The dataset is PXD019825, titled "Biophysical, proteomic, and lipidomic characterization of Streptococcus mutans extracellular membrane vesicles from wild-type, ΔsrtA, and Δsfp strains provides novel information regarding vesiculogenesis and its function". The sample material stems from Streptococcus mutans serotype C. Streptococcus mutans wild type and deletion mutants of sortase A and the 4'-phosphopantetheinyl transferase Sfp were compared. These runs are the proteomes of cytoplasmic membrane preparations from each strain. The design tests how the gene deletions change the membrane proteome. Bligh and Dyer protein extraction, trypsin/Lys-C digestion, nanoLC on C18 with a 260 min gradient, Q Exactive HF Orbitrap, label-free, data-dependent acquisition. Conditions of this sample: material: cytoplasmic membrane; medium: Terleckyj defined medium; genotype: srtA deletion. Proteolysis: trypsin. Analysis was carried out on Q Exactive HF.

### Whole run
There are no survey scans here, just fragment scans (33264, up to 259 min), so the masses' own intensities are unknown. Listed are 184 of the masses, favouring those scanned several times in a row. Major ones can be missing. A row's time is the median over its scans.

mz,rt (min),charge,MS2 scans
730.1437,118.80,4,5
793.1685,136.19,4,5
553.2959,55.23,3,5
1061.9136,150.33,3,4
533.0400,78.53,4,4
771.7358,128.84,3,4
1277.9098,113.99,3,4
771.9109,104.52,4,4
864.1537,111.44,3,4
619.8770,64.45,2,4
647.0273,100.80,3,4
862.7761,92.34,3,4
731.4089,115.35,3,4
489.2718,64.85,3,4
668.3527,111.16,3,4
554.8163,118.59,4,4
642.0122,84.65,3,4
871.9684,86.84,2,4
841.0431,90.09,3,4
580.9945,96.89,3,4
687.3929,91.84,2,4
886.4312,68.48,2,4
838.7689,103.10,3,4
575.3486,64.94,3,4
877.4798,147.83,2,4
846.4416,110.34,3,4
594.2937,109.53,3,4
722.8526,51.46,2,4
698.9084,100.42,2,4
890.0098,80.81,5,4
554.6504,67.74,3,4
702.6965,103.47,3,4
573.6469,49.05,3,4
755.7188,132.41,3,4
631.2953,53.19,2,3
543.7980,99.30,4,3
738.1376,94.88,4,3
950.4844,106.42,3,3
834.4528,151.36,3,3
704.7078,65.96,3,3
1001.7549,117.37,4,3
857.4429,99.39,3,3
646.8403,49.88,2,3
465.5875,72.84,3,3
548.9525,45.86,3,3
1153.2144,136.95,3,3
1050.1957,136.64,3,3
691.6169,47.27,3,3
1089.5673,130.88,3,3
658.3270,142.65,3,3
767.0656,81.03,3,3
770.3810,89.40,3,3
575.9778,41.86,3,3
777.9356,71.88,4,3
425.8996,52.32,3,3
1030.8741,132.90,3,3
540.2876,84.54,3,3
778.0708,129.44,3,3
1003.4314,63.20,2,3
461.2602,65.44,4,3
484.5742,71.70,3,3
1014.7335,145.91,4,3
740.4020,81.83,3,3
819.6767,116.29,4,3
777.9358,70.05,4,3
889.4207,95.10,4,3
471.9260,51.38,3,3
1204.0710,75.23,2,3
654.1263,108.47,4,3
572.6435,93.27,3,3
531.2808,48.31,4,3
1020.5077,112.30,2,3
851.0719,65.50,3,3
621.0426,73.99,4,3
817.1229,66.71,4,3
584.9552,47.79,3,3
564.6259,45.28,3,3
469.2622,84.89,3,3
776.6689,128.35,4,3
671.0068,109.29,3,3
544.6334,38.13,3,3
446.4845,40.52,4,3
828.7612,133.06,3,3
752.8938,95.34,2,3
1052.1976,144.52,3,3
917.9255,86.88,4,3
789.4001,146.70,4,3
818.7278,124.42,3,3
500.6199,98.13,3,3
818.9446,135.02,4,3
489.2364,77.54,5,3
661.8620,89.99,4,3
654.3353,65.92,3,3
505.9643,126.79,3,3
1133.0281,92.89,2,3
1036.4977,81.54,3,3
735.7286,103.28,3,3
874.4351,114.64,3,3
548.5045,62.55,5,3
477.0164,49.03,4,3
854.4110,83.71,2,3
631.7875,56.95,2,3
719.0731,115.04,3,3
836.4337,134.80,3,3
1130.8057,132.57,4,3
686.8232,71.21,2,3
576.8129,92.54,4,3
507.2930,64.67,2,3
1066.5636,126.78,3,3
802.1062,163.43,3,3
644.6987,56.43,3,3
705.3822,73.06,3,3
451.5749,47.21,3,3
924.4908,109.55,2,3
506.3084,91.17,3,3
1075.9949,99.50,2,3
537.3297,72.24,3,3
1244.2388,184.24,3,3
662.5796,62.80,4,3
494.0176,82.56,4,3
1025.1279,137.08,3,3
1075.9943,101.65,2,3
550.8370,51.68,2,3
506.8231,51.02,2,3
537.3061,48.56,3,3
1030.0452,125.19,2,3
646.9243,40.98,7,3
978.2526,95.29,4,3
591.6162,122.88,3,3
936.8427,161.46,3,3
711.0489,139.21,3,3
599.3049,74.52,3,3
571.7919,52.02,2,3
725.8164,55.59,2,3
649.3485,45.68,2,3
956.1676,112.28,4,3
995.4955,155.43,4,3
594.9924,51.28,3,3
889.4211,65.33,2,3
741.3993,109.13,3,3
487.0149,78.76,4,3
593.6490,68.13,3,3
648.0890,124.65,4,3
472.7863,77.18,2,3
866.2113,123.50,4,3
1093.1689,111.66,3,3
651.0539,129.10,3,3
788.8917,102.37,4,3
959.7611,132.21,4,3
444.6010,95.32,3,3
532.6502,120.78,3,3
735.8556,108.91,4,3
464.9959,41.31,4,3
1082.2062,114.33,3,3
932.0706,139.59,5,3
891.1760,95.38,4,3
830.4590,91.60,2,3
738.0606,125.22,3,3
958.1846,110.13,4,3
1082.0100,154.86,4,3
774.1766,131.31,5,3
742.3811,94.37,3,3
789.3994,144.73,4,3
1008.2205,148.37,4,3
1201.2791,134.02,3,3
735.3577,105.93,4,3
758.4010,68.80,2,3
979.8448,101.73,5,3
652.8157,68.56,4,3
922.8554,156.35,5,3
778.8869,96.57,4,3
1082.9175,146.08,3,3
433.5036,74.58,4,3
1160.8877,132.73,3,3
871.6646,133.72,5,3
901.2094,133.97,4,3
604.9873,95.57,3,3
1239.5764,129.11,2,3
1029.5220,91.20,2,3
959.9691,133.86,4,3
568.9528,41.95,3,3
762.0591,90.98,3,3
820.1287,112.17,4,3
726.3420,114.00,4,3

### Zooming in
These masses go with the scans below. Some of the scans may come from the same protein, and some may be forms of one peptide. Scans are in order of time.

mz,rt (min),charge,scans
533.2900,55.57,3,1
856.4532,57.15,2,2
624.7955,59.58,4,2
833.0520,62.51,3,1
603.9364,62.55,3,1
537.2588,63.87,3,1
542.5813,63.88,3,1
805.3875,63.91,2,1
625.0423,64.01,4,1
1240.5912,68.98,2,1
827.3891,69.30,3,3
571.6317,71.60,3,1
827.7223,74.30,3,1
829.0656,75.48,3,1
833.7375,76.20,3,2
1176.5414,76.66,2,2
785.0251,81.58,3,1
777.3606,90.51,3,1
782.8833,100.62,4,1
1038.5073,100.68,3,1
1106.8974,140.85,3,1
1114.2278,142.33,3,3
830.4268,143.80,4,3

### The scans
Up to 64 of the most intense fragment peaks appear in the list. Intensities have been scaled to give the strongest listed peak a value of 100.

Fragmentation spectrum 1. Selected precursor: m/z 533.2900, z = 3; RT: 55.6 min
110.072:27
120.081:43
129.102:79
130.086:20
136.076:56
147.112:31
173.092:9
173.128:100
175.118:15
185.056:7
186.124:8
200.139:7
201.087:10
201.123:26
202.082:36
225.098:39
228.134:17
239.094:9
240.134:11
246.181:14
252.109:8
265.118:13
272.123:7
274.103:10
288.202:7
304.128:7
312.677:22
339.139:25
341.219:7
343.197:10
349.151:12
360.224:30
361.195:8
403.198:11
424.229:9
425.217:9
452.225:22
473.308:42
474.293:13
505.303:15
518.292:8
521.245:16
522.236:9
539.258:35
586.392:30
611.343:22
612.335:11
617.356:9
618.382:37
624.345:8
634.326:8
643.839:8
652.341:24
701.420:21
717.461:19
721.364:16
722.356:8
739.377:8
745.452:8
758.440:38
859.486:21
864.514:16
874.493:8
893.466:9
Peak assignments: y1 +K 147.112, y2 +V 246.181, y3 +N 360.224, y4 +L 473.308, y5 +L 586.392, y6 +D 701.420, y7 +G 758.440, y8 +T 859.486, b2 +SL 201.123, b4 +SH 425.217, b5 +N 539.258, b6 +L 652.341, b7 +S 739.377, y1-18 129.102, y1-17 130.086, y3-17 343.197, b5-18 521.245, b6-18 634.326, b7-18 721.364, a2 173.128, a6 624.345, int(NL-28) 200.139, int(SH) 225.098, int(NL) 228.134, int(HN) 252.109, int(TGD) 274.103, int(SHN) 339.139, int(LLN) 341.219, int(LSHN) 452.225, H immonium 110.072
Candidate peptides:
* SLSHNLSTGDLLNVK - 0.99
Protein: Aldehyde-alcohol dehydrogenase (adhE, A0AAX1K2M4)

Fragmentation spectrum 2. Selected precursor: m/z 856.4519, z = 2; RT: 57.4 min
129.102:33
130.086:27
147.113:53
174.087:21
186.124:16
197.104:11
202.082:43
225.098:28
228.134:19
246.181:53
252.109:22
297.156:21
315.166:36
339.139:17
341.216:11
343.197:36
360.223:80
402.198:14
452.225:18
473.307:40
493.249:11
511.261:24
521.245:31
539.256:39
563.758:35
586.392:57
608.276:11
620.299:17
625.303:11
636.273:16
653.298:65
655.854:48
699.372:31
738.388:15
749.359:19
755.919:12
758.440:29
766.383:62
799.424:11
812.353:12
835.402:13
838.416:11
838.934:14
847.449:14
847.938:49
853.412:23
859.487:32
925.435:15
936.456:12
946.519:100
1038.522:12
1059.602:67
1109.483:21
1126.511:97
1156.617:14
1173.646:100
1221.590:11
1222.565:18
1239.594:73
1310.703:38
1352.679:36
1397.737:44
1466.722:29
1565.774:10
Against scan 1, this peptide measures about 114.04 Da heavier. Shared peaks include that scan's y1, y2, y3, y4, y5, y7 and y8. Shifted by that mass: scan 1's b2 to 315.166 (b3 here), b4 to 539.256 (b5 here), b5 to 653.298 (b6 here), b6 to 766.383 (b7 here), b7 to 853.412 (b8 here).
Peak assignments: y1 +K 147.113, y2 +V 246.181, y3 +N 360.223, y4 +L 473.307, y5 +L 586.392, y7 +GD 758.440, y8 +T 859.487, y9 +S 946.519, y10 +L 1059.602, y11 +N 1173.646, y12 +H 1310.703, y12^2 655.854, y13 +S 1397.737, y13^2 699.372, y14^2 +L 755.919, y15^2 +S 799.424, b2 +NS 202.082, b3 +L 315.166, b4 +S 402.198, b5 +H 539.256, b6 +N 653.298, b7 +L 766.383, b8 +S 853.412, b11 +TGD 1126.511, b11^2 563.758, b12 +L 1239.594, b12^2 620.299, b13 +L 1352.679, b14 +N 1466.722, y1-18 129.102, y1-17 130.086, y3-17 343.197, y11-17 1156.617, b3-18 297.156, b5-18 521.245, b6-17 636.273, b7-17 749.359, b8-18 835.402, b9-18 936.456, b11-17 1109.483, b12-18 1221.590, b12-17 1222.565, a2 174.087, a5 511.261, a6 625.303, a7 738.388, prec-18^2 847.449, prec-17^2 847.938, int(SH-28) 197.104, int(SH) 225.098, int(NL) 228.134, int(HN) 252.109, int(SHN) 339.139, int(LLN) 341.216, int(LSHN) 452.225
Candidate peptides:
* NSLSHNLSTGDLLNVK - 0.99
Protein: Aldehyde-alcohol dehydrogenase (adhE, A0AAX1K2M4)

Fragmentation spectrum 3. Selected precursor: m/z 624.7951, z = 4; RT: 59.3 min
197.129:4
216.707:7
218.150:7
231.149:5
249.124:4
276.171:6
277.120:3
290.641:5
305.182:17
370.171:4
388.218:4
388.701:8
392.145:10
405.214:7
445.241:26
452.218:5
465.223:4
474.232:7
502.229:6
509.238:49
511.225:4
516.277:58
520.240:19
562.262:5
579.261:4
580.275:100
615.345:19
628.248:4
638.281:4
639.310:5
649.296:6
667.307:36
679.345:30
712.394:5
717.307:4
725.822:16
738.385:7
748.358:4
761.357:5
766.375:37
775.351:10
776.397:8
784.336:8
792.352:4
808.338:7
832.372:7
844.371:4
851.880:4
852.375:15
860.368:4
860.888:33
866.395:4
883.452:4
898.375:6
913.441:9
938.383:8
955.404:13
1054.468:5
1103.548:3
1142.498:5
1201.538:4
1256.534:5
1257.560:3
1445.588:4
Peak assignments: y2 +AK 218.150, y3 +S 305.182, y4 +M(ox) 452.218, y5 +G 509.238, y6 +A 580.275, y6^2 290.641, y7 +V 679.345, y8 +P 776.397, y8^2 388.701, y10^2 +NG 474.232, y12 +GV 1103.548, b2 +KF 276.171, b3 +E 405.214, b4 +D 520.240, b5 +F 667.307, b6 +V 766.375, b7 +F 913.441, b12^2 725.822, b13^2 +V 775.351, b14^2 +N 832.372, b15^2 +G 860.888, y4-64 388.218, y5-64 445.241, y6-64 516.277, y6-18 562.262, y7-64 615.345, y8-64 712.394, y10-18^2 465.223, b4-18 502.229, b5-18 649.296, b6-18 748.358, b12-17^2 717.307, b15-18^2 851.880, b15-17^2 852.375, a5 639.310, a6 738.385, int(PV) 197.129, int(FE-28) 249.124, int(FE) 277.120, int(FED) 392.145
Candidate peptides:
* KFEDFVFNDNHGVNGPVAGM(ox)SAK - 0.99
Protein: Aldehyde-alcohol dehydrogenase (adhE, A0AAX1K2M4)

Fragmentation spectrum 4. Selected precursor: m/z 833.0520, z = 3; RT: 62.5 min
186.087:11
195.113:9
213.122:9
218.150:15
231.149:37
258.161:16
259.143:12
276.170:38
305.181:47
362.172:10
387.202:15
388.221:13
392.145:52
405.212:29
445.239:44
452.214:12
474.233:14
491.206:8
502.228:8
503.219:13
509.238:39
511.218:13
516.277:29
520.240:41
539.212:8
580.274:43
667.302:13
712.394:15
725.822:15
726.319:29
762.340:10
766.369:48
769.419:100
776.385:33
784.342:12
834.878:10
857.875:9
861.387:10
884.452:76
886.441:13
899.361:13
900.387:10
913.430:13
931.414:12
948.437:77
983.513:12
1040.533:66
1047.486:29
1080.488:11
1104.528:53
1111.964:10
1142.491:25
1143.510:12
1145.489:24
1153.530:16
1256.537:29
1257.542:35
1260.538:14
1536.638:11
Compared with scan 3, this peptide measures about 0.98 Da heavier. The peaks in common include scan 3's b7, b12^2, y2, y3, y4, y5, y6 and y8. Moved by the same mass, divided by the ion's charge: that scan's b15^2 to 861.387, y12 to 1104.528.
Peak assignments: y2 +AK 218.150, y3 +S 305.181, y4 +M(ox) 452.214, y5 +G 509.238, y6 +A 580.274, y8 +PV 776.385, y10 +N(deam)G 948.437, y12 +GV 1104.528, b2 +KF 276.170, b3 +E 405.212, b4 +D 520.240, b5 +F 667.302, b6 +V 766.369, b7 +F 913.430, b10 +NDN 1256.537, b12^2 +HG 725.822, b15^2 +VN(deam)G 861.387, y4-64 388.221, y5-64 445.239, y6-64 516.277, y8-64 712.394, y9-64 769.419, y10-17 931.414, y11-64 983.513, y12-64 1040.533, y16-17^2 784.342, y17-17^2 857.875, b2-18 258.161, b2-17 259.143, b3-18 387.202, b4-18 502.228, b4-17 503.219, int(DFV) 362.172, int(FED) 392.145, int(FEDF) 539.212, b10 iso1 1257.542
Candidate peptides:
* KFEDFVFNDNHGVN(deam)GPVAGM(ox)SAK - 0.90
Protein: Aldehyde-alcohol dehydrogenase (adhE, A0AAX1K2M4)

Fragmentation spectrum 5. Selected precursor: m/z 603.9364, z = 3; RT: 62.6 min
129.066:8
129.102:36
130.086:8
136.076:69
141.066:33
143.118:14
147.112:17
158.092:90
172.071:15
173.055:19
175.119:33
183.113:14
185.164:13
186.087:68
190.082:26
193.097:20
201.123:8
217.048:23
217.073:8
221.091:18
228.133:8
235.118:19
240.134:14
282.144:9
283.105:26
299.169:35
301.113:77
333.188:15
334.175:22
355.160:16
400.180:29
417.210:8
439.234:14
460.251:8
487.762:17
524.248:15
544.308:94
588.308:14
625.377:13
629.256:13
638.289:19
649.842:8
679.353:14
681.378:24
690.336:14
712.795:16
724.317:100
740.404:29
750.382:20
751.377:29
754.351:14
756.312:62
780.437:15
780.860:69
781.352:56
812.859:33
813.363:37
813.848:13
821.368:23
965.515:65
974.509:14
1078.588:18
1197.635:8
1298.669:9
Peak assignments: y1 +R 175.119, y4 +TM(ox)T 524.248, y6 +TE 754.351, y11^2 712.795, y12^2 +S 756.312, y13^2 +I 812.859, b2 +NA 186.087, b3 +I 299.169, y4-64 460.251, y6-64 690.336, y12-64^2 724.317, y13-64^2 780.860, b3-17 282.144, a2 158.092, Y immonium 136.076, y13^2 iso1 813.363
Candidate peptides:
* NAISYLQDETETM(ox)TR and a sodium ion in place of a proton (+21.982 Da), position not fixed by the fragments - 0.40
Protein: Aldehyde-alcohol dehydrogenase (adhE, A0AAX1K2M4), if the peptide is right

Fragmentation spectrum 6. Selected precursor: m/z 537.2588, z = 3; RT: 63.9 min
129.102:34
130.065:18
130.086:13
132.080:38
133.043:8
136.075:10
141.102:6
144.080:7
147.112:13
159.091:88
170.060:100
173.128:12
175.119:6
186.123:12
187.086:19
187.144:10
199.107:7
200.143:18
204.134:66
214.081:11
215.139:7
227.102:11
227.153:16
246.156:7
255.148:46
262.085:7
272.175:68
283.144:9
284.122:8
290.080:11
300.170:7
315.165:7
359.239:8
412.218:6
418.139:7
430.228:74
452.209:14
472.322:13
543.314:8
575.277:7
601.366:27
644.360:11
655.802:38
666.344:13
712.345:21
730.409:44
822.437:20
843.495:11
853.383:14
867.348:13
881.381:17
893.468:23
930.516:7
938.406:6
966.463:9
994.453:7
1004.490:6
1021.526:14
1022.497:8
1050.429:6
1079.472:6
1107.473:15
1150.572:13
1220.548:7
Peak assignments: none
Candidate peptides: not identified

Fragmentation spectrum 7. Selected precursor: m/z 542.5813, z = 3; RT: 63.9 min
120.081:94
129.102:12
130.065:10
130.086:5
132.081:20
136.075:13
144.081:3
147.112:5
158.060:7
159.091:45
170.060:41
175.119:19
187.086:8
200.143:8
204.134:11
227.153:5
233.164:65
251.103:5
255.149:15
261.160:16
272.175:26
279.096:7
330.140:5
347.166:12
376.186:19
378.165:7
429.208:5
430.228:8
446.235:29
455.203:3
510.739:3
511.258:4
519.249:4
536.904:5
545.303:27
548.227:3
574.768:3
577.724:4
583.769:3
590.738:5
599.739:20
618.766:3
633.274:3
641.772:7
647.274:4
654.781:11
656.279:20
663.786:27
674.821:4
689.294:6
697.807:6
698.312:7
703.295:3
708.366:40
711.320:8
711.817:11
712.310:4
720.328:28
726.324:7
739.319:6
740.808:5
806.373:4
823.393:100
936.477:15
Peak assignments: y1 +K 147.112, y2 +G 204.134, y10^2 519.249, y11^2 +E 583.769, y12^2 +C(cam) 663.786, y13^2 +I 720.328, y1-18 129.102, y1-17 130.086, y10-17^2 510.739, y11-18^2 574.768, y12-18^2 654.781, y13-18^2 711.320, y13-17^2 711.817, a2 272.175, prec-17^3 536.904, W immonium 159.091
Candidate peptides:
* WIC(cam)EQAGVTLPEGK + a calcium ion in place of two protons (+37.947 Da) (site open) - 0.40
Protein: Aldehyde-alcohol dehydrogenase (adhE, A0AAX1K2M4), if the peptide is right

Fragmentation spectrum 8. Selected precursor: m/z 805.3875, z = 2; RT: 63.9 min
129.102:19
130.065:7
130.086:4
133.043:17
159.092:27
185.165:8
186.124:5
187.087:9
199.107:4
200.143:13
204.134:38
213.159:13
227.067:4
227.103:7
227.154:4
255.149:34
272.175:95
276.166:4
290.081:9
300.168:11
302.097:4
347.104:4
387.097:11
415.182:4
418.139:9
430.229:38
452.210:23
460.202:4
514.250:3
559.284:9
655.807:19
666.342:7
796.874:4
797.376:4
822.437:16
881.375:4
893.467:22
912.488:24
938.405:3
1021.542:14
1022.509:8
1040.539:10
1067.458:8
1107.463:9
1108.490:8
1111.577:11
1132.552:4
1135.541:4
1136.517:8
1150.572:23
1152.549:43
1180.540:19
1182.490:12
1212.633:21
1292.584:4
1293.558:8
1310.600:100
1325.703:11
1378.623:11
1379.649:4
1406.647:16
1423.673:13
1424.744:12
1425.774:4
Peak assignments: none
Candidate peptides: unidentified

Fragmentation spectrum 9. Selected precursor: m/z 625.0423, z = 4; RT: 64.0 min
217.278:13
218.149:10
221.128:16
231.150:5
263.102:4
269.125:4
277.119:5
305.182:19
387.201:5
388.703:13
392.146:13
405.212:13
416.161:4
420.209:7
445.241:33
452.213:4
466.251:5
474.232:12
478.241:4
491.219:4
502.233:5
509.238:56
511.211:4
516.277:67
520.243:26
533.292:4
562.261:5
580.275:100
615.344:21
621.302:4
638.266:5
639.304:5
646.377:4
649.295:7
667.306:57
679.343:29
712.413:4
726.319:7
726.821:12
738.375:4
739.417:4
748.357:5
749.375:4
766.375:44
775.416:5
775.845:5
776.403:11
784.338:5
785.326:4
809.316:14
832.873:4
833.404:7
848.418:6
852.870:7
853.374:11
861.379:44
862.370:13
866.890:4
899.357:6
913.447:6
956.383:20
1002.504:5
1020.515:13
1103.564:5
The same neutral mass as scan 4, at another charge, but 2 min later. A modification may sit on another residue here, which would move the fragments between the two sites. Recurring here: scan 4's b7, b15^2, y2, y3, y4, y5, y6 and y8.
Peak assignments: y2 +AK 218.149, y3 +S 305.182, y4 +M(ox) 452.213, y5 +G 509.238, y6 +A 580.275, y7 +V 679.343, y8 +P 776.403, y8^2 388.703, y9 +G 833.404, y10^2 +N 474.232, y12 +GV 1103.564, b3 +KFE 405.212, b4 +D 520.243, b5 +F 667.306, b6 +V 766.375, b7 +F 913.447, b12^2 726.319, b13^2 +V 775.845, b14^2 +N 832.873, b15^2 +G 861.379, b22^3 784.338, y5-64 445.241, y5-18 491.219, y6-64 516.277, y6-18 562.261, y7-64 615.344, y15-18^2 726.821, b3-18 387.201, b4-18 502.233, b5-18 649.295, b6-18 748.357, b15-17^2 852.870, a6 738.375, int(DF) 263.102, int(NGP) 269.125, int(FE) 277.119, int(FED) 392.146, b15-17^2 iso1 853.374
Candidate peptides:
* KFEDFVFNDN(deam)HGVNGPVAGM(ox)SAK - 0.55
* KFEDFVFN(deam)DNHGVNGPVAGM(ox)SAK - 0.35
The site of the modification is ambiguous.
Protein: Aldehyde-alcohol dehydrogenase (adhE, A0AAX1K2M4)

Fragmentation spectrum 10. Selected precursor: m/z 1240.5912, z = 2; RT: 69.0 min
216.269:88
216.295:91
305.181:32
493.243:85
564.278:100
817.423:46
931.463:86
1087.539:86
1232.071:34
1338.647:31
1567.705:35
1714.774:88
Relative to scan 3, this peptide measures about 15.98 Da lighter. Shared peaks include that scan's y3. Moved by the same mass: that scan's y5 to 493.243, y6 to 564.278.
Peak assignments: y3 +SAK 305.181, y5 +GM 493.243, y6 +A 564.278, y9 +GPV 817.423, y10 +N 931.463, y12 +GV 1087.539, y14 +NH 1338.647, y16 +ND 1567.705, y17 +F 1714.774, prec-17^2 1232.071
Candidate peptides:
* KFEDFVFNDNHGVNGPVAGMSAK - 0.90
Protein: Aldehyde-alcohol dehydrogenase (adhE, A0AAX1K2M4)

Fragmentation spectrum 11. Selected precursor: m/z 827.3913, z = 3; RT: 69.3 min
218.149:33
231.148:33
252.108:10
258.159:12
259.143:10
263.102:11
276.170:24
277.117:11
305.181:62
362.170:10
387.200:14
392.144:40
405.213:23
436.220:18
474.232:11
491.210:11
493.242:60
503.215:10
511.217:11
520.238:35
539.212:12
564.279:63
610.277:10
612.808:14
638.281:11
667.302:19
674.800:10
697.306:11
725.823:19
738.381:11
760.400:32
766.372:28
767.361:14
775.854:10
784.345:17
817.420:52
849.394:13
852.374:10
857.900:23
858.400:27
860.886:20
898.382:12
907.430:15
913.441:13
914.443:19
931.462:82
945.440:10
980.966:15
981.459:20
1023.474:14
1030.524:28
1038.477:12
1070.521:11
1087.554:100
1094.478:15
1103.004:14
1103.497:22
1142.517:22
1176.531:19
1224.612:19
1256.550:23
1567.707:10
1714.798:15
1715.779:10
The same neutral mass as scan 10, at another charge and at about the same time. Recurring here: that scan's y3, y5, y6, y9, y10, y12 and y17.
Peak assignments: y2 +AK 218.149, y3 +S 305.181, y4 +M 436.220, y5 +G 493.242, y6 +A 564.279, y8 +PV 760.400, y9 +G 817.420, y10 +N 931.462, y11 +V 1030.524, y12 +G 1087.554, y13 +H 1224.612, y13^2 612.808, y17 1714.798, y17^2 857.900, y18^2 +V 907.430, y19^2 +F 980.966, y20^2 +D 1038.477, y21^2 +E 1103.004, y22^2 +F 1176.531, b2 +KF 276.170, b3 +E 405.213, b4 +D 520.238, b5 +F 667.302, b6 +V 766.372, b7 +F 913.441, b9 +ND 1142.517, b10 +N 1256.550, b11^2 +H 697.306, b12^2 +G 725.823, b15^2 +VNG 860.886, y10-17 914.443, y12-17 1070.521, y16-17^2 775.854, y17-17^2 849.394, y21-17^2 1094.478, b2-18 258.159, b2-17 259.143, b3-18 387.200, b4-17 503.215, b4-17^2 252.108, b15-17^2 852.374, a6 738.381, int(DF) 263.102, int(FE) 277.117, int(DFV) 362.170, int(FED) 392.144, int(EDFV) 491.210, int(FEDF) 539.212, y17^2 iso1 858.400, y21^2 iso1 1103.497
Candidate peptides:
* KFEDFVFNDNHGVNGPVAGMSAK - 0.99
Protein: Aldehyde-alcohol dehydrogenase (adhE, A0AAX1K2M4)

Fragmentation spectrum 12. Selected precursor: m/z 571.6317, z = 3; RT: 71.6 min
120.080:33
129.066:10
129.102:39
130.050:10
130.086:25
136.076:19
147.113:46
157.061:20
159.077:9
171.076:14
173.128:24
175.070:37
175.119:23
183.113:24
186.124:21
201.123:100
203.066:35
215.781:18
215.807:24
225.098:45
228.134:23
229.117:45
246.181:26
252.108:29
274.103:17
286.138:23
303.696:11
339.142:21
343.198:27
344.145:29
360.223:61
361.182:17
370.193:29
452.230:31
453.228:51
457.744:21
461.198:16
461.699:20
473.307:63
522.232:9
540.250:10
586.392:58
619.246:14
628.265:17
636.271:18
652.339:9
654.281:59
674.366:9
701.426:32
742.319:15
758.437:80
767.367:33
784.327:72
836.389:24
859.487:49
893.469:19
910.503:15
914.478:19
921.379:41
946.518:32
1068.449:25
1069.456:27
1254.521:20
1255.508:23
Relative to scan 2, the neutral mass is about 0.98 Da heavier. Shared peaks include that scan's y1, y2, y3, y4, y5, y7, y8 and y9. Shifted by that mass: that scan's b2 to 203.066, b6 to 654.281, b7 to 767.367.
Peak assignments: y1 +K 147.113, y2 +V 246.181, y3 +N 360.223, y4 +L 473.307, y5 +L 586.392, y7 +GD 758.437, y8 +T 859.487, y9 +S 946.518, b2 +N(deam)S 203.066, b6 654.281, b7 +L 767.367, y1-18 129.102, y1-17 130.086, y3-17 343.198, b5-18 522.232, b6-18 636.271, b8-18 836.389, a2 175.070, int(TGD) 274.103, int(GDL) 286.138, int(SHN) 339.142
Candidate peptides:
* N(deam)SLSHNLSTGDLLNVK - 0.98
Protein: Aldehyde-alcohol dehydrogenase (adhE, A0AAX1K2M4)

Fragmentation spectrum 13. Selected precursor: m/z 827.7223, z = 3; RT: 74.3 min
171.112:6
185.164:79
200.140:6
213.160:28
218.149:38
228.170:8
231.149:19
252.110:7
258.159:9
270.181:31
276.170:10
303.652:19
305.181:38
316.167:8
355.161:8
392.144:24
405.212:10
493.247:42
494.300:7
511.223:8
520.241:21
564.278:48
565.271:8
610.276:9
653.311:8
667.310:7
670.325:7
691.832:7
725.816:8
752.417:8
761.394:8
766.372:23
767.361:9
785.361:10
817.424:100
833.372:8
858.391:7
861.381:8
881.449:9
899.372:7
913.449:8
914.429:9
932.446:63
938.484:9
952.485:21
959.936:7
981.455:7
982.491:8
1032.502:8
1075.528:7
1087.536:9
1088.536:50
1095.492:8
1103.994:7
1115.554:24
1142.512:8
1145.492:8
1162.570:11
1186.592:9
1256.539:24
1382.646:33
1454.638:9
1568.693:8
Relative to scan 10, the neutral mass is about 0.98 Da heavier. Recurring here: that scan's y3, y5, y6 and y9. Shifted by that mass: that scan's y10 to 932.446, y12 to 1088.536, y16 to 1568.693.
Peak assignments: y2 +AK 218.149, y3 +S 305.181, y5 +GM 493.247, y6 +A 564.278, y9 +GPV 817.424, y10 +N(deam) 932.446, y12 +GV 1088.536, y14^2 +NH 670.325, y16 +ND 1568.693, y17^2 +F 858.391, y19^2 +FV 981.455, b2 +KF 276.170, b3 +E 405.212, b4 +D 520.241, b5 +F 667.310, b6 +V 766.372, b7 +F 913.449, b9 +ND 1142.512, b10 +N 1256.539, b12^2 +HG 725.816, b15^2 +VN(deam)G 861.381, y2-18 200.140, y10-18 914.429, b2-18 258.159, b4-17^2 252.110, int(VA) 171.112, int(FED) 392.144
Candidate peptides:
* KFEDFVFNDNHGVN(deam)GPVAGMSAK - 0.99
Protein: Aldehyde-alcohol dehydrogenase (adhE, A0AAX1K2M4)

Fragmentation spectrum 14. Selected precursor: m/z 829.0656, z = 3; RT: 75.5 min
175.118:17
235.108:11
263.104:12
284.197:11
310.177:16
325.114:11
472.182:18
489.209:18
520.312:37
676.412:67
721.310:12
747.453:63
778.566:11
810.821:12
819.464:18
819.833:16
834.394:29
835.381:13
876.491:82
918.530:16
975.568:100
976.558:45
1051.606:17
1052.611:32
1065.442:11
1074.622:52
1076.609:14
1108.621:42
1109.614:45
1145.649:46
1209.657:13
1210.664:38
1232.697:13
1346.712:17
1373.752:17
Peak assignments: none
Candidate peptides: no confident match

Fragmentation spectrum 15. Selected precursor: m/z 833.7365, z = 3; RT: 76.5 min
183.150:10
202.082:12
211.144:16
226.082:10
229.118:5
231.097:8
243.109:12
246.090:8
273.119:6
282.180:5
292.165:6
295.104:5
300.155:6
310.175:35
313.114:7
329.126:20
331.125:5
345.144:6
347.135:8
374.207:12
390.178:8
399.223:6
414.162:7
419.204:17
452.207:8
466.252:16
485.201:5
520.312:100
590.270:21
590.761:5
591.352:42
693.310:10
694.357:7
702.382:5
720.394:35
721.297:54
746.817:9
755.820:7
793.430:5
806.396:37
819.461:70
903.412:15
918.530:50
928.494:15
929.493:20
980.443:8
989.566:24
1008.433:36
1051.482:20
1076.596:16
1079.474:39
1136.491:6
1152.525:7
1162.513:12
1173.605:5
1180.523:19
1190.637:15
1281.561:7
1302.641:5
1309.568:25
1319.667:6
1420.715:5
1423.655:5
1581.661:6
Peak assignments: y2 +YK 310.175, y4 +PI 520.312, y5 +A 591.352, y6 +E 720.394, y7 +V 819.461, y8 +V 918.530, y9 +A 989.566, y10 +S 1076.596, y11 +N 1190.637, y12 +E 1319.667, y13 +T 1420.715, b3 +RFD 419.204, b5 +NG 590.270, b6 +M 721.297, b8 +IC(pam) 1008.433, b9 +A 1079.474, b10 +T 1180.523, b10^2 590.761, b11 +E 1309.568, b13^2 +NS 755.820, b14 +A 1581.661, y2-18 292.165, y6-18 702.382, y11-17 1173.605, y12-17 1302.641, b10-18 1162.513, b13-18^2 746.817, a6 693.310, a8 980.443, a9 1051.482, a10 1152.525, a11 1281.561, int(PI-28) 183.150, int(NS) 202.082, int(PI) 211.144, int(VE) 229.118, int(TE) 231.097, int(C(pam)A) 246.090, int(NSA) 273.119, int(API) 282.180, int(VEA) 300.155, int(ENS-18) 313.114, int(C(pam)AT-18) 329.126, int(ENS) 331.125, int(C(pam)AT) 347.135, int(PIY) 374.207, int(AVVE) 399.223
Candidate peptides:
* RFDNGMIC(pam)ATENSAVVEAPIYK - 0.75
Protein: Aldehyde-alcohol dehydrogenase (adhE, A0AAX1K2M4), if the peptide is right

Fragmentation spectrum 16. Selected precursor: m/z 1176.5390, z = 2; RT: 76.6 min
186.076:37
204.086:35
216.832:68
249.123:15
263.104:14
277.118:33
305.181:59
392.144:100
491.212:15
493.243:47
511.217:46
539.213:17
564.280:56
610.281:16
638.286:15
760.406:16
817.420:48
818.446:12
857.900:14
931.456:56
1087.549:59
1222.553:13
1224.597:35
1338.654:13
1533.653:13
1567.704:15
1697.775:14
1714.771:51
Compared with scan 11, the neutral mass is about 128.09 Da lighter. Shared peaks include that scan's y6, y8, y9, y10, y12, y13, y17 and y17^2. Shifted by that mass: that scan's b3 to 277.118 (b2 here), b4 to 392.144 (b3 here), b5 to 539.213 (b4 here), b6 to 638.286 (b5 here).
Peak assignments: y3 +SAK 305.181, y5 +GM 493.243, y6 +A 564.280, y8 +PV 760.406, y9 +G 817.420, y10 +N 931.456, y12 +GV 1087.549, y13 +H 1224.597, y14 +N 1338.654, y16 +ND 1567.704, y17 +F 1714.771, y17^2 857.900, b2 +FE 277.118, b3 +D 392.144, b4 +F 539.213, b5 +V 638.286, y17-17 1697.775, a2 249.123, a4 511.217, a5 610.281, int(DF) 263.104, int(EDFV) 491.212
Candidate peptides:
* FEDFVFNDNHGVNGPVAGMSAK - 0.99
Protein: Aldehyde-alcohol dehydrogenase (adhE, A0AAX1K2M4)

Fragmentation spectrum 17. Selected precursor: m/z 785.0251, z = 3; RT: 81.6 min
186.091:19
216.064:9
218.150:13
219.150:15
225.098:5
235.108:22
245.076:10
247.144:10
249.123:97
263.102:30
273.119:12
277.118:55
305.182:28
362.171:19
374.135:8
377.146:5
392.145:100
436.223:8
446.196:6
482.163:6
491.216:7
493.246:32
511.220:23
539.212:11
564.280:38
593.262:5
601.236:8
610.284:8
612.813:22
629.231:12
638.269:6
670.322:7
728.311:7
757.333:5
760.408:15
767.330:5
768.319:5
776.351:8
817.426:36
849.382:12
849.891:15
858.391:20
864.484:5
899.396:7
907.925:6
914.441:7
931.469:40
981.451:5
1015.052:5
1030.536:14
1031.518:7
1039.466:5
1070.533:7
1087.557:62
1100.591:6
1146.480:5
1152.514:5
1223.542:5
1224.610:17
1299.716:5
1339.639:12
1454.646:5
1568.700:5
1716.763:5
Against scan 16, this peptide measures about 0.99 Da heavier. The peaks in common include that scan's y3, y5, y6, y8, y9, y10, y12 and y13. Shifted by that mass, divided by the ion's charge: scan 16's y14 to 1339.639, y16 to 1568.700, y17^2 to 858.391.
Peak assignments: y2 +AK 218.150, y3 +S 305.182, y4 +M 436.223, y5 +G 493.246, y6 +A 564.280, y8 +PV 760.408, y9 +G 817.426, y10 +N 931.469, y11 +V 1030.536, y12 +G 1087.557, y13 +H 1224.610, y13^2 612.813, y14 +N(deam) 1339.639, y14^2 670.322, y15 +D 1454.646, y16 +N 1568.700, y17^2 +F 858.391, y18^2 +V 907.925, y19^2 +F 981.451, b2 +FE 277.118, b3 +D 392.145, b4 +F 539.212, b7 +VFN 899.396, y10-17 914.441, y12-17 1070.533, y16-17^2 776.351, y17-18^2 849.382, y17-17^2 849.891, b3-18 374.135, b6-18 767.330, a2 249.123, a4 511.220, int(FV-28) 219.150, int(DF-28) 235.108, int(ED) 245.076, int(FV) 247.144, int(DF) 263.102, int(DFV) 362.171, int(FND) 377.146, int(NDN(deam)H) 482.163, int(EDFV) 491.216
Candidate peptides:
* FEDFVFNDN(deam)HGVNGPVAGMSAK - 0.98
Protein: Aldehyde-alcohol dehydrogenase (adhE, A0AAX1K2M4)

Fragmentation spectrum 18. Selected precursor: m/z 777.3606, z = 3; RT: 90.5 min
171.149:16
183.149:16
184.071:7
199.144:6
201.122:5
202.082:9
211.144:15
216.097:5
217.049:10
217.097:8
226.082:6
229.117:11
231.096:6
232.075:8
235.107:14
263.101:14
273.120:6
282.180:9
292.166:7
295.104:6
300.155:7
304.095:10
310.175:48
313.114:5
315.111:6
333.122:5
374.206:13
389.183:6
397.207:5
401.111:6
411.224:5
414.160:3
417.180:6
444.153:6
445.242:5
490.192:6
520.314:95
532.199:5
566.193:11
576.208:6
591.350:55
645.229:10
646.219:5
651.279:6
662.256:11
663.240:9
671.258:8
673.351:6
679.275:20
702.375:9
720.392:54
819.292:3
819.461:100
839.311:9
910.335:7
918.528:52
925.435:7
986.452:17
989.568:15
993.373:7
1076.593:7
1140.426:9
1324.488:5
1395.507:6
Peak assignments: y2 +YK 310.175, y4 +PI 520.314, y5 +A 591.350, y6 +E 720.392, y7 +V 819.461, y8 +V 918.528, y9 +A 989.568, y10 +S 1076.593, b2 +FD 263.101, b5 +N(deam)GM 566.193, b6 +I 679.275, b7 +C(cam) 839.311, b8 +A 910.335, b10 +TE 1140.426, y2-18 292.166, y6-18 702.375, b6-17 662.256, b9-18 993.373, b12-17 1324.488, b13-17 1395.507, a2 235.107, a6 651.279, int(VV-28) 171.149, int(PI-28) 183.149, int(NS-18) 184.071, int(VV) 199.144, int(VE-28) 201.122, int(NS) 202.082, int(PI) 211.144, int(VE) 229.117, int(TE) 231.096, int(C(cam)A) 232.075, int(NSA) 273.120, int(API) 282.180, int(VEA) 300.155, int(N(deam)GM) 304.095, int(C(cam)AT-18) 315.111, int(C(cam)AT) 333.122, int(PIY) 374.206, int(VEAP) 397.207, int(EAPI) 411.224, int(N(deam)GMI) 417.180, int(APIY) 445.242
Candidate peptides:
* FDN(deam)GMIC(cam)ATENSAVVEAPIYK - 0.95
Protein: Aldehyde-alcohol dehydrogenase (adhE, A0AAX1K2M4)

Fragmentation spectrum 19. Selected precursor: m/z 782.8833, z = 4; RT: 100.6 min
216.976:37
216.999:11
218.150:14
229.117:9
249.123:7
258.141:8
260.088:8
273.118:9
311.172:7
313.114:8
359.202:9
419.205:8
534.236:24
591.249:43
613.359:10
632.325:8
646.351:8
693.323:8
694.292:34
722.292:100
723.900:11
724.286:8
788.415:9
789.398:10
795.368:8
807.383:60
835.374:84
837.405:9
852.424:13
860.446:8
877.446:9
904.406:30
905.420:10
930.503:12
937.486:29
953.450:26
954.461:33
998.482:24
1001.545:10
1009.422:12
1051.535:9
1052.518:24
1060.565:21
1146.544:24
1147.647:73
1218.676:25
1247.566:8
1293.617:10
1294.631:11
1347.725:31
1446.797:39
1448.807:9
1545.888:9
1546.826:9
Peak assignments: y2 +AK 218.150, y5 +EWL 646.351, y9 1147.647, y10 +A 1218.676, y11 +E 1347.725, y12 +V 1446.797, y12^2 723.900, b3 +RFD 419.205, y19-17^2 1051.535, int(NSA) 273.118
Candidate peptides:
* RFDNGM(ox)IC(cam)ATENSAVVEAPIYKEWLAK - 0.90
Protein: Aldehyde-alcohol dehydrogenase (adhE, A0AAX1K2M4)

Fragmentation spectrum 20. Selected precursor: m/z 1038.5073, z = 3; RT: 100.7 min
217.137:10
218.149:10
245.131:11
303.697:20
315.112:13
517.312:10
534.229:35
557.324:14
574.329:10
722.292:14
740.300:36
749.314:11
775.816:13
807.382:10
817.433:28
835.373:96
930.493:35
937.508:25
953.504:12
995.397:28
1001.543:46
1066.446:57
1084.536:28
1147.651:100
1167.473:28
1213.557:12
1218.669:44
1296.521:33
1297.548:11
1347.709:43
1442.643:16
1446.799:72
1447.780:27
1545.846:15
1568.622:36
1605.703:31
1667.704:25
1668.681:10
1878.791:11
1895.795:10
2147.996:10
Against scan 19, this peptide measures about 15.00 Da lighter. Recurring here: that scan's y2, y9, y10, y11 and y12.
Peak assignments: y2 +AK 218.149, y4 +WL 517.312, y7 +YKE 937.508, y9 +PI 1147.651, y9^2 574.329, y10 +A 1218.669, y11 +E 1347.709, y12 +V 1446.799, y13 +V 1545.846, b4 534.229, b6 +GM 722.292, b7 +I 835.373, b8 +C(cam) 995.397, b9 +A 1066.446, b10 +T 1167.473, b11 +E 1296.521, b13^2 +NS 749.314, b14 +A 1568.622, b15 +V 1667.704, b17 +VE 1895.795, b13-18^2 740.300, b14-18^2 775.816, b17-17 1878.791, a7 807.382, int(MI-28) 217.137, int(MI) 245.131
Candidate peptides:
* RFDN(deam)GMIC(cam)ATENSAVVEAPIYKEWLAK - 0.98
Protein: Aldehyde-alcohol dehydrogenase (adhE, A0AAX1K2M4)

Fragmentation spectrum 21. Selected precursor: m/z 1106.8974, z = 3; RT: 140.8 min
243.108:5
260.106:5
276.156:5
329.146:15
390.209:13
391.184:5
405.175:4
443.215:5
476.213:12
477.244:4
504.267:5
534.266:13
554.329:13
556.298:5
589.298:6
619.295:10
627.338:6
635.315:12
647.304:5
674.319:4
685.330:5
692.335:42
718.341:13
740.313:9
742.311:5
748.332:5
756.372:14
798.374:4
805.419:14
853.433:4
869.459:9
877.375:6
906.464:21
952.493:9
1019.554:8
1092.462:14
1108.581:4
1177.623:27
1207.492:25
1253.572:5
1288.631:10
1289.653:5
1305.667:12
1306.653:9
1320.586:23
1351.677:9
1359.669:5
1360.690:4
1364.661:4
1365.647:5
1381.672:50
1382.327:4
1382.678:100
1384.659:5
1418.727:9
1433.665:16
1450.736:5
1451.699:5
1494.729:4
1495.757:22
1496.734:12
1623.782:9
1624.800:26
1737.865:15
Peak assignments: y3 +WGK 390.209, y4 +S 477.244, y5 +G 534.266, y6 +T 635.315, y7 +G 692.335, y8 +L 805.419, y9 +T 906.464, y10 +L 1019.554, y12 +AS 1177.623, y13 +Q 1305.667, b5 554.329, b8 +PDS 853.433, b9 +V 952.493, b14 1351.677, b15 +V 1450.736, y7-18 674.319, y13-17 1288.631
Candidate peptides:
* VLVNQPDSVGGIGDVYTDALQASLTLGTGSWGK - 0.90
Protein: Aldehyde-alcohol dehydrogenase (adhE, A0AAX1K2M4)
Apparently also in the isolation window: LAEELAELEQNEAGMMQLLDSQEEDLDEK (3+), giving y2 276.156, b4 443.215, y4 504.267, b5 556.298, y5 619.295, y6 748.332, b7 756.372, b8 869.459, y7 877.375, y9 1092.462, y10 1207.492, y12 1433.665

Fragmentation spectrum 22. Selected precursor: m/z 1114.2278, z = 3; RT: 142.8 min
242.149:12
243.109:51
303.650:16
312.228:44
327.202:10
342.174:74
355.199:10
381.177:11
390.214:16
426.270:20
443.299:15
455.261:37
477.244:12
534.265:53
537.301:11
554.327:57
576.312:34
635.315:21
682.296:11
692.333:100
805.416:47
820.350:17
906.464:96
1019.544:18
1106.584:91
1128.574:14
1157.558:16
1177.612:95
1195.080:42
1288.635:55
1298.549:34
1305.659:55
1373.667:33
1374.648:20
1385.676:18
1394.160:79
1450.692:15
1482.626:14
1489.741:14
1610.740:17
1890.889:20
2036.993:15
Against scan 21, this peptide measures about 21.99 Da heavier. Recurring here: that scan's y5, y6, y7, y8, y9, y10, y12 and y13.
Peak assignments: y3 +WGK 390.214, y4 +S 477.244, y5 +G 534.265, y6 +T 635.315, y7 +G 692.333, y8 +L 805.416, y9 +T 906.464, y10 +L 1019.544, y11 +S 1106.584, y12 +A 1177.612, y13 +Q 1305.659, y18 1890.889, y24^2 1195.080, y28^2 1394.160, b3 +VLV 312.228, b4 +N 426.270, b5 +Q 554.327, y13-17 1288.635, y23-18^2 1157.558, y28-17^2 1385.676, b5-17 537.301, int(LQ) 242.149, int(NQ) 243.109, int(LVN) 327.202, int(VNQ) 342.174, int(LVNQ) 455.261
Candidate peptides:
* VLVNQPDSVGGIGDVYTDALQASLTLGTGSWGK plus a sodium ion in place of a proton (+21.982 Da), site not determined - 0.90
Protein: Aldehyde-alcohol dehydrogenase (adhE, A0AAX1K2M4)

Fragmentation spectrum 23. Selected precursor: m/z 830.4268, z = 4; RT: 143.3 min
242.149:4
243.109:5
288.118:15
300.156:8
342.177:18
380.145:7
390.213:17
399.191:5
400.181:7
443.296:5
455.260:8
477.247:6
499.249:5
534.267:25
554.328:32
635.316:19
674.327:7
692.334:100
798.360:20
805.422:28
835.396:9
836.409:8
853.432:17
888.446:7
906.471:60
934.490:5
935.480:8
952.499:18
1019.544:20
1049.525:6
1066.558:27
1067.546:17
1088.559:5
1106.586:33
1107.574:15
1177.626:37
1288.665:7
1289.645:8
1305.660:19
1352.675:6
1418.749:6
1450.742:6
Same neutral mass as scan 21, in a different charge state, but 2 min later. Recurring here: that scan's y5, y6, y7, y8, y9, y10, y12 and y13.
Peak assignments: y3 +WGK 390.213, y4 +S 477.247, y5 +G 534.267, y6 +T 635.316, y7 +G 692.334, y8 +L 805.422, y9 +T 906.471, y10 +L 1019.544, y11 +S 1106.586, y12 +A 1177.626, y13 +Q 1305.660, y14 +L 1418.749, b5 554.328, b8 +PDS 853.432, b9 +V 952.499, b11 +GG 1066.558, b15 1450.742, y7-18 674.327, y9-18 888.446, y11-18 1088.559, y13-17 1288.665, b8-17 836.409, b9-18 934.490, b9-17 935.480, b11-17 1049.525, int(LQ) 242.149, int(NQ) 243.109, int(TDA) 288.118, int(DAL) 300.156, int(VNQ) 342.177, int(YTD) 380.145, int(LVNQ) 455.260
Candidate peptides:
* VLVNQPDSVGGIGDVYTDALQASLTLGTGSWGK - 0.99
Protein: Aldehyde-alcohol dehydrogenase (adhE, A0AAX1K2M4)

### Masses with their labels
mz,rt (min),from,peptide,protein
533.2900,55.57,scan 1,SLSHNLSTGDLLNVK,adhE
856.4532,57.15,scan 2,NSLSHNLSTGDLLNVK,adhE
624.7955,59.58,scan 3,KFEDFVFNDNHGVNGPVAGM(ox)SAK,adhE
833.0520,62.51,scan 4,KFEDFVFNDNHGVN(deam)GPVAGM(ox)SAK,adhE
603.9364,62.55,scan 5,NAISYLQDETETM(ox)TR with a sodium ion in place of a proton (+21.982 Da) (unlocalised) (only a guess),"adhE, if the peptide is right"
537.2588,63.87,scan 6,unassigned,-
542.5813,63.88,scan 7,WIC(cam)EQAGVTLPEGK with a calcium ion in place of two protons (+37.947 Da) (unlocalised) (only a guess),"adhE, if the peptide is right"
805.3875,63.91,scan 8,unassigned,-
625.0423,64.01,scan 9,KFEDFVFNDN(deam)HGVNGPVAGM(ox)SAK (site uncertain),adhE
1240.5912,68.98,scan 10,KFEDFVFNDNHGVNGPVAGMSAK,adhE
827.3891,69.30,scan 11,KFEDFVFNDNHGVNGPVAGMSAK,adhE
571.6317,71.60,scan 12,N(deam)SLSHNLSTGDLLNVK,adhE
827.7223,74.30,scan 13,KFEDFVFNDNHGVN(deam)GPVAGMSAK,adhE
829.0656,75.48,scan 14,unassigned,-
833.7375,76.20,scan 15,RFDNGMIC(pam)ATENSAVVEAPIYK (uncertain),"adhE, if the peptide is right"
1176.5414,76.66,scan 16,FEDFVFNDNHGVNGPVAGMSAK,adhE
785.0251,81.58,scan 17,FEDFVFNDN(deam)HGVNGPVAGMSAK,adhE
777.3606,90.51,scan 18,FDN(deam)GMIC(cam)ATENSAVVEAPIYK,adhE
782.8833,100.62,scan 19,RFDNGM(ox)IC(cam)ATENSAVVEAPIYKEWLAK,adhE
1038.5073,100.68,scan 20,RFDN(deam)GMIC(cam)ATENSAVVEAPIYKEWLAK,adhE
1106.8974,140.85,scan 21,VLVNQPDSVGGIGDVYTDALQASLTLGTGSWGK,adhE
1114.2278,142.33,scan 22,"VLVNQPDSVGGIGDVYTDALQASLTLGTGSWGK and a sodium ion in place of a proton (+21.982 Da), position not fixed by the fragments",adhE
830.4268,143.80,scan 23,VLVNQPDSVGGIGDVYTDALQASLTLGTGSWGK,adhE

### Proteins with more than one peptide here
- Scans 1, 2, 3, 4, 9, 10, 11, 12, 13, 16, 17, 18, 19, 20, 21, 22 and 23: 7 peptides of Aldehyde-alcohol dehydrogenase (adhE, A0AAX1K2M4). These scans cover residues 250-276, 292-314 and 405-453 of its 889 residues. Scans 5, 7 and 15 may belong here too.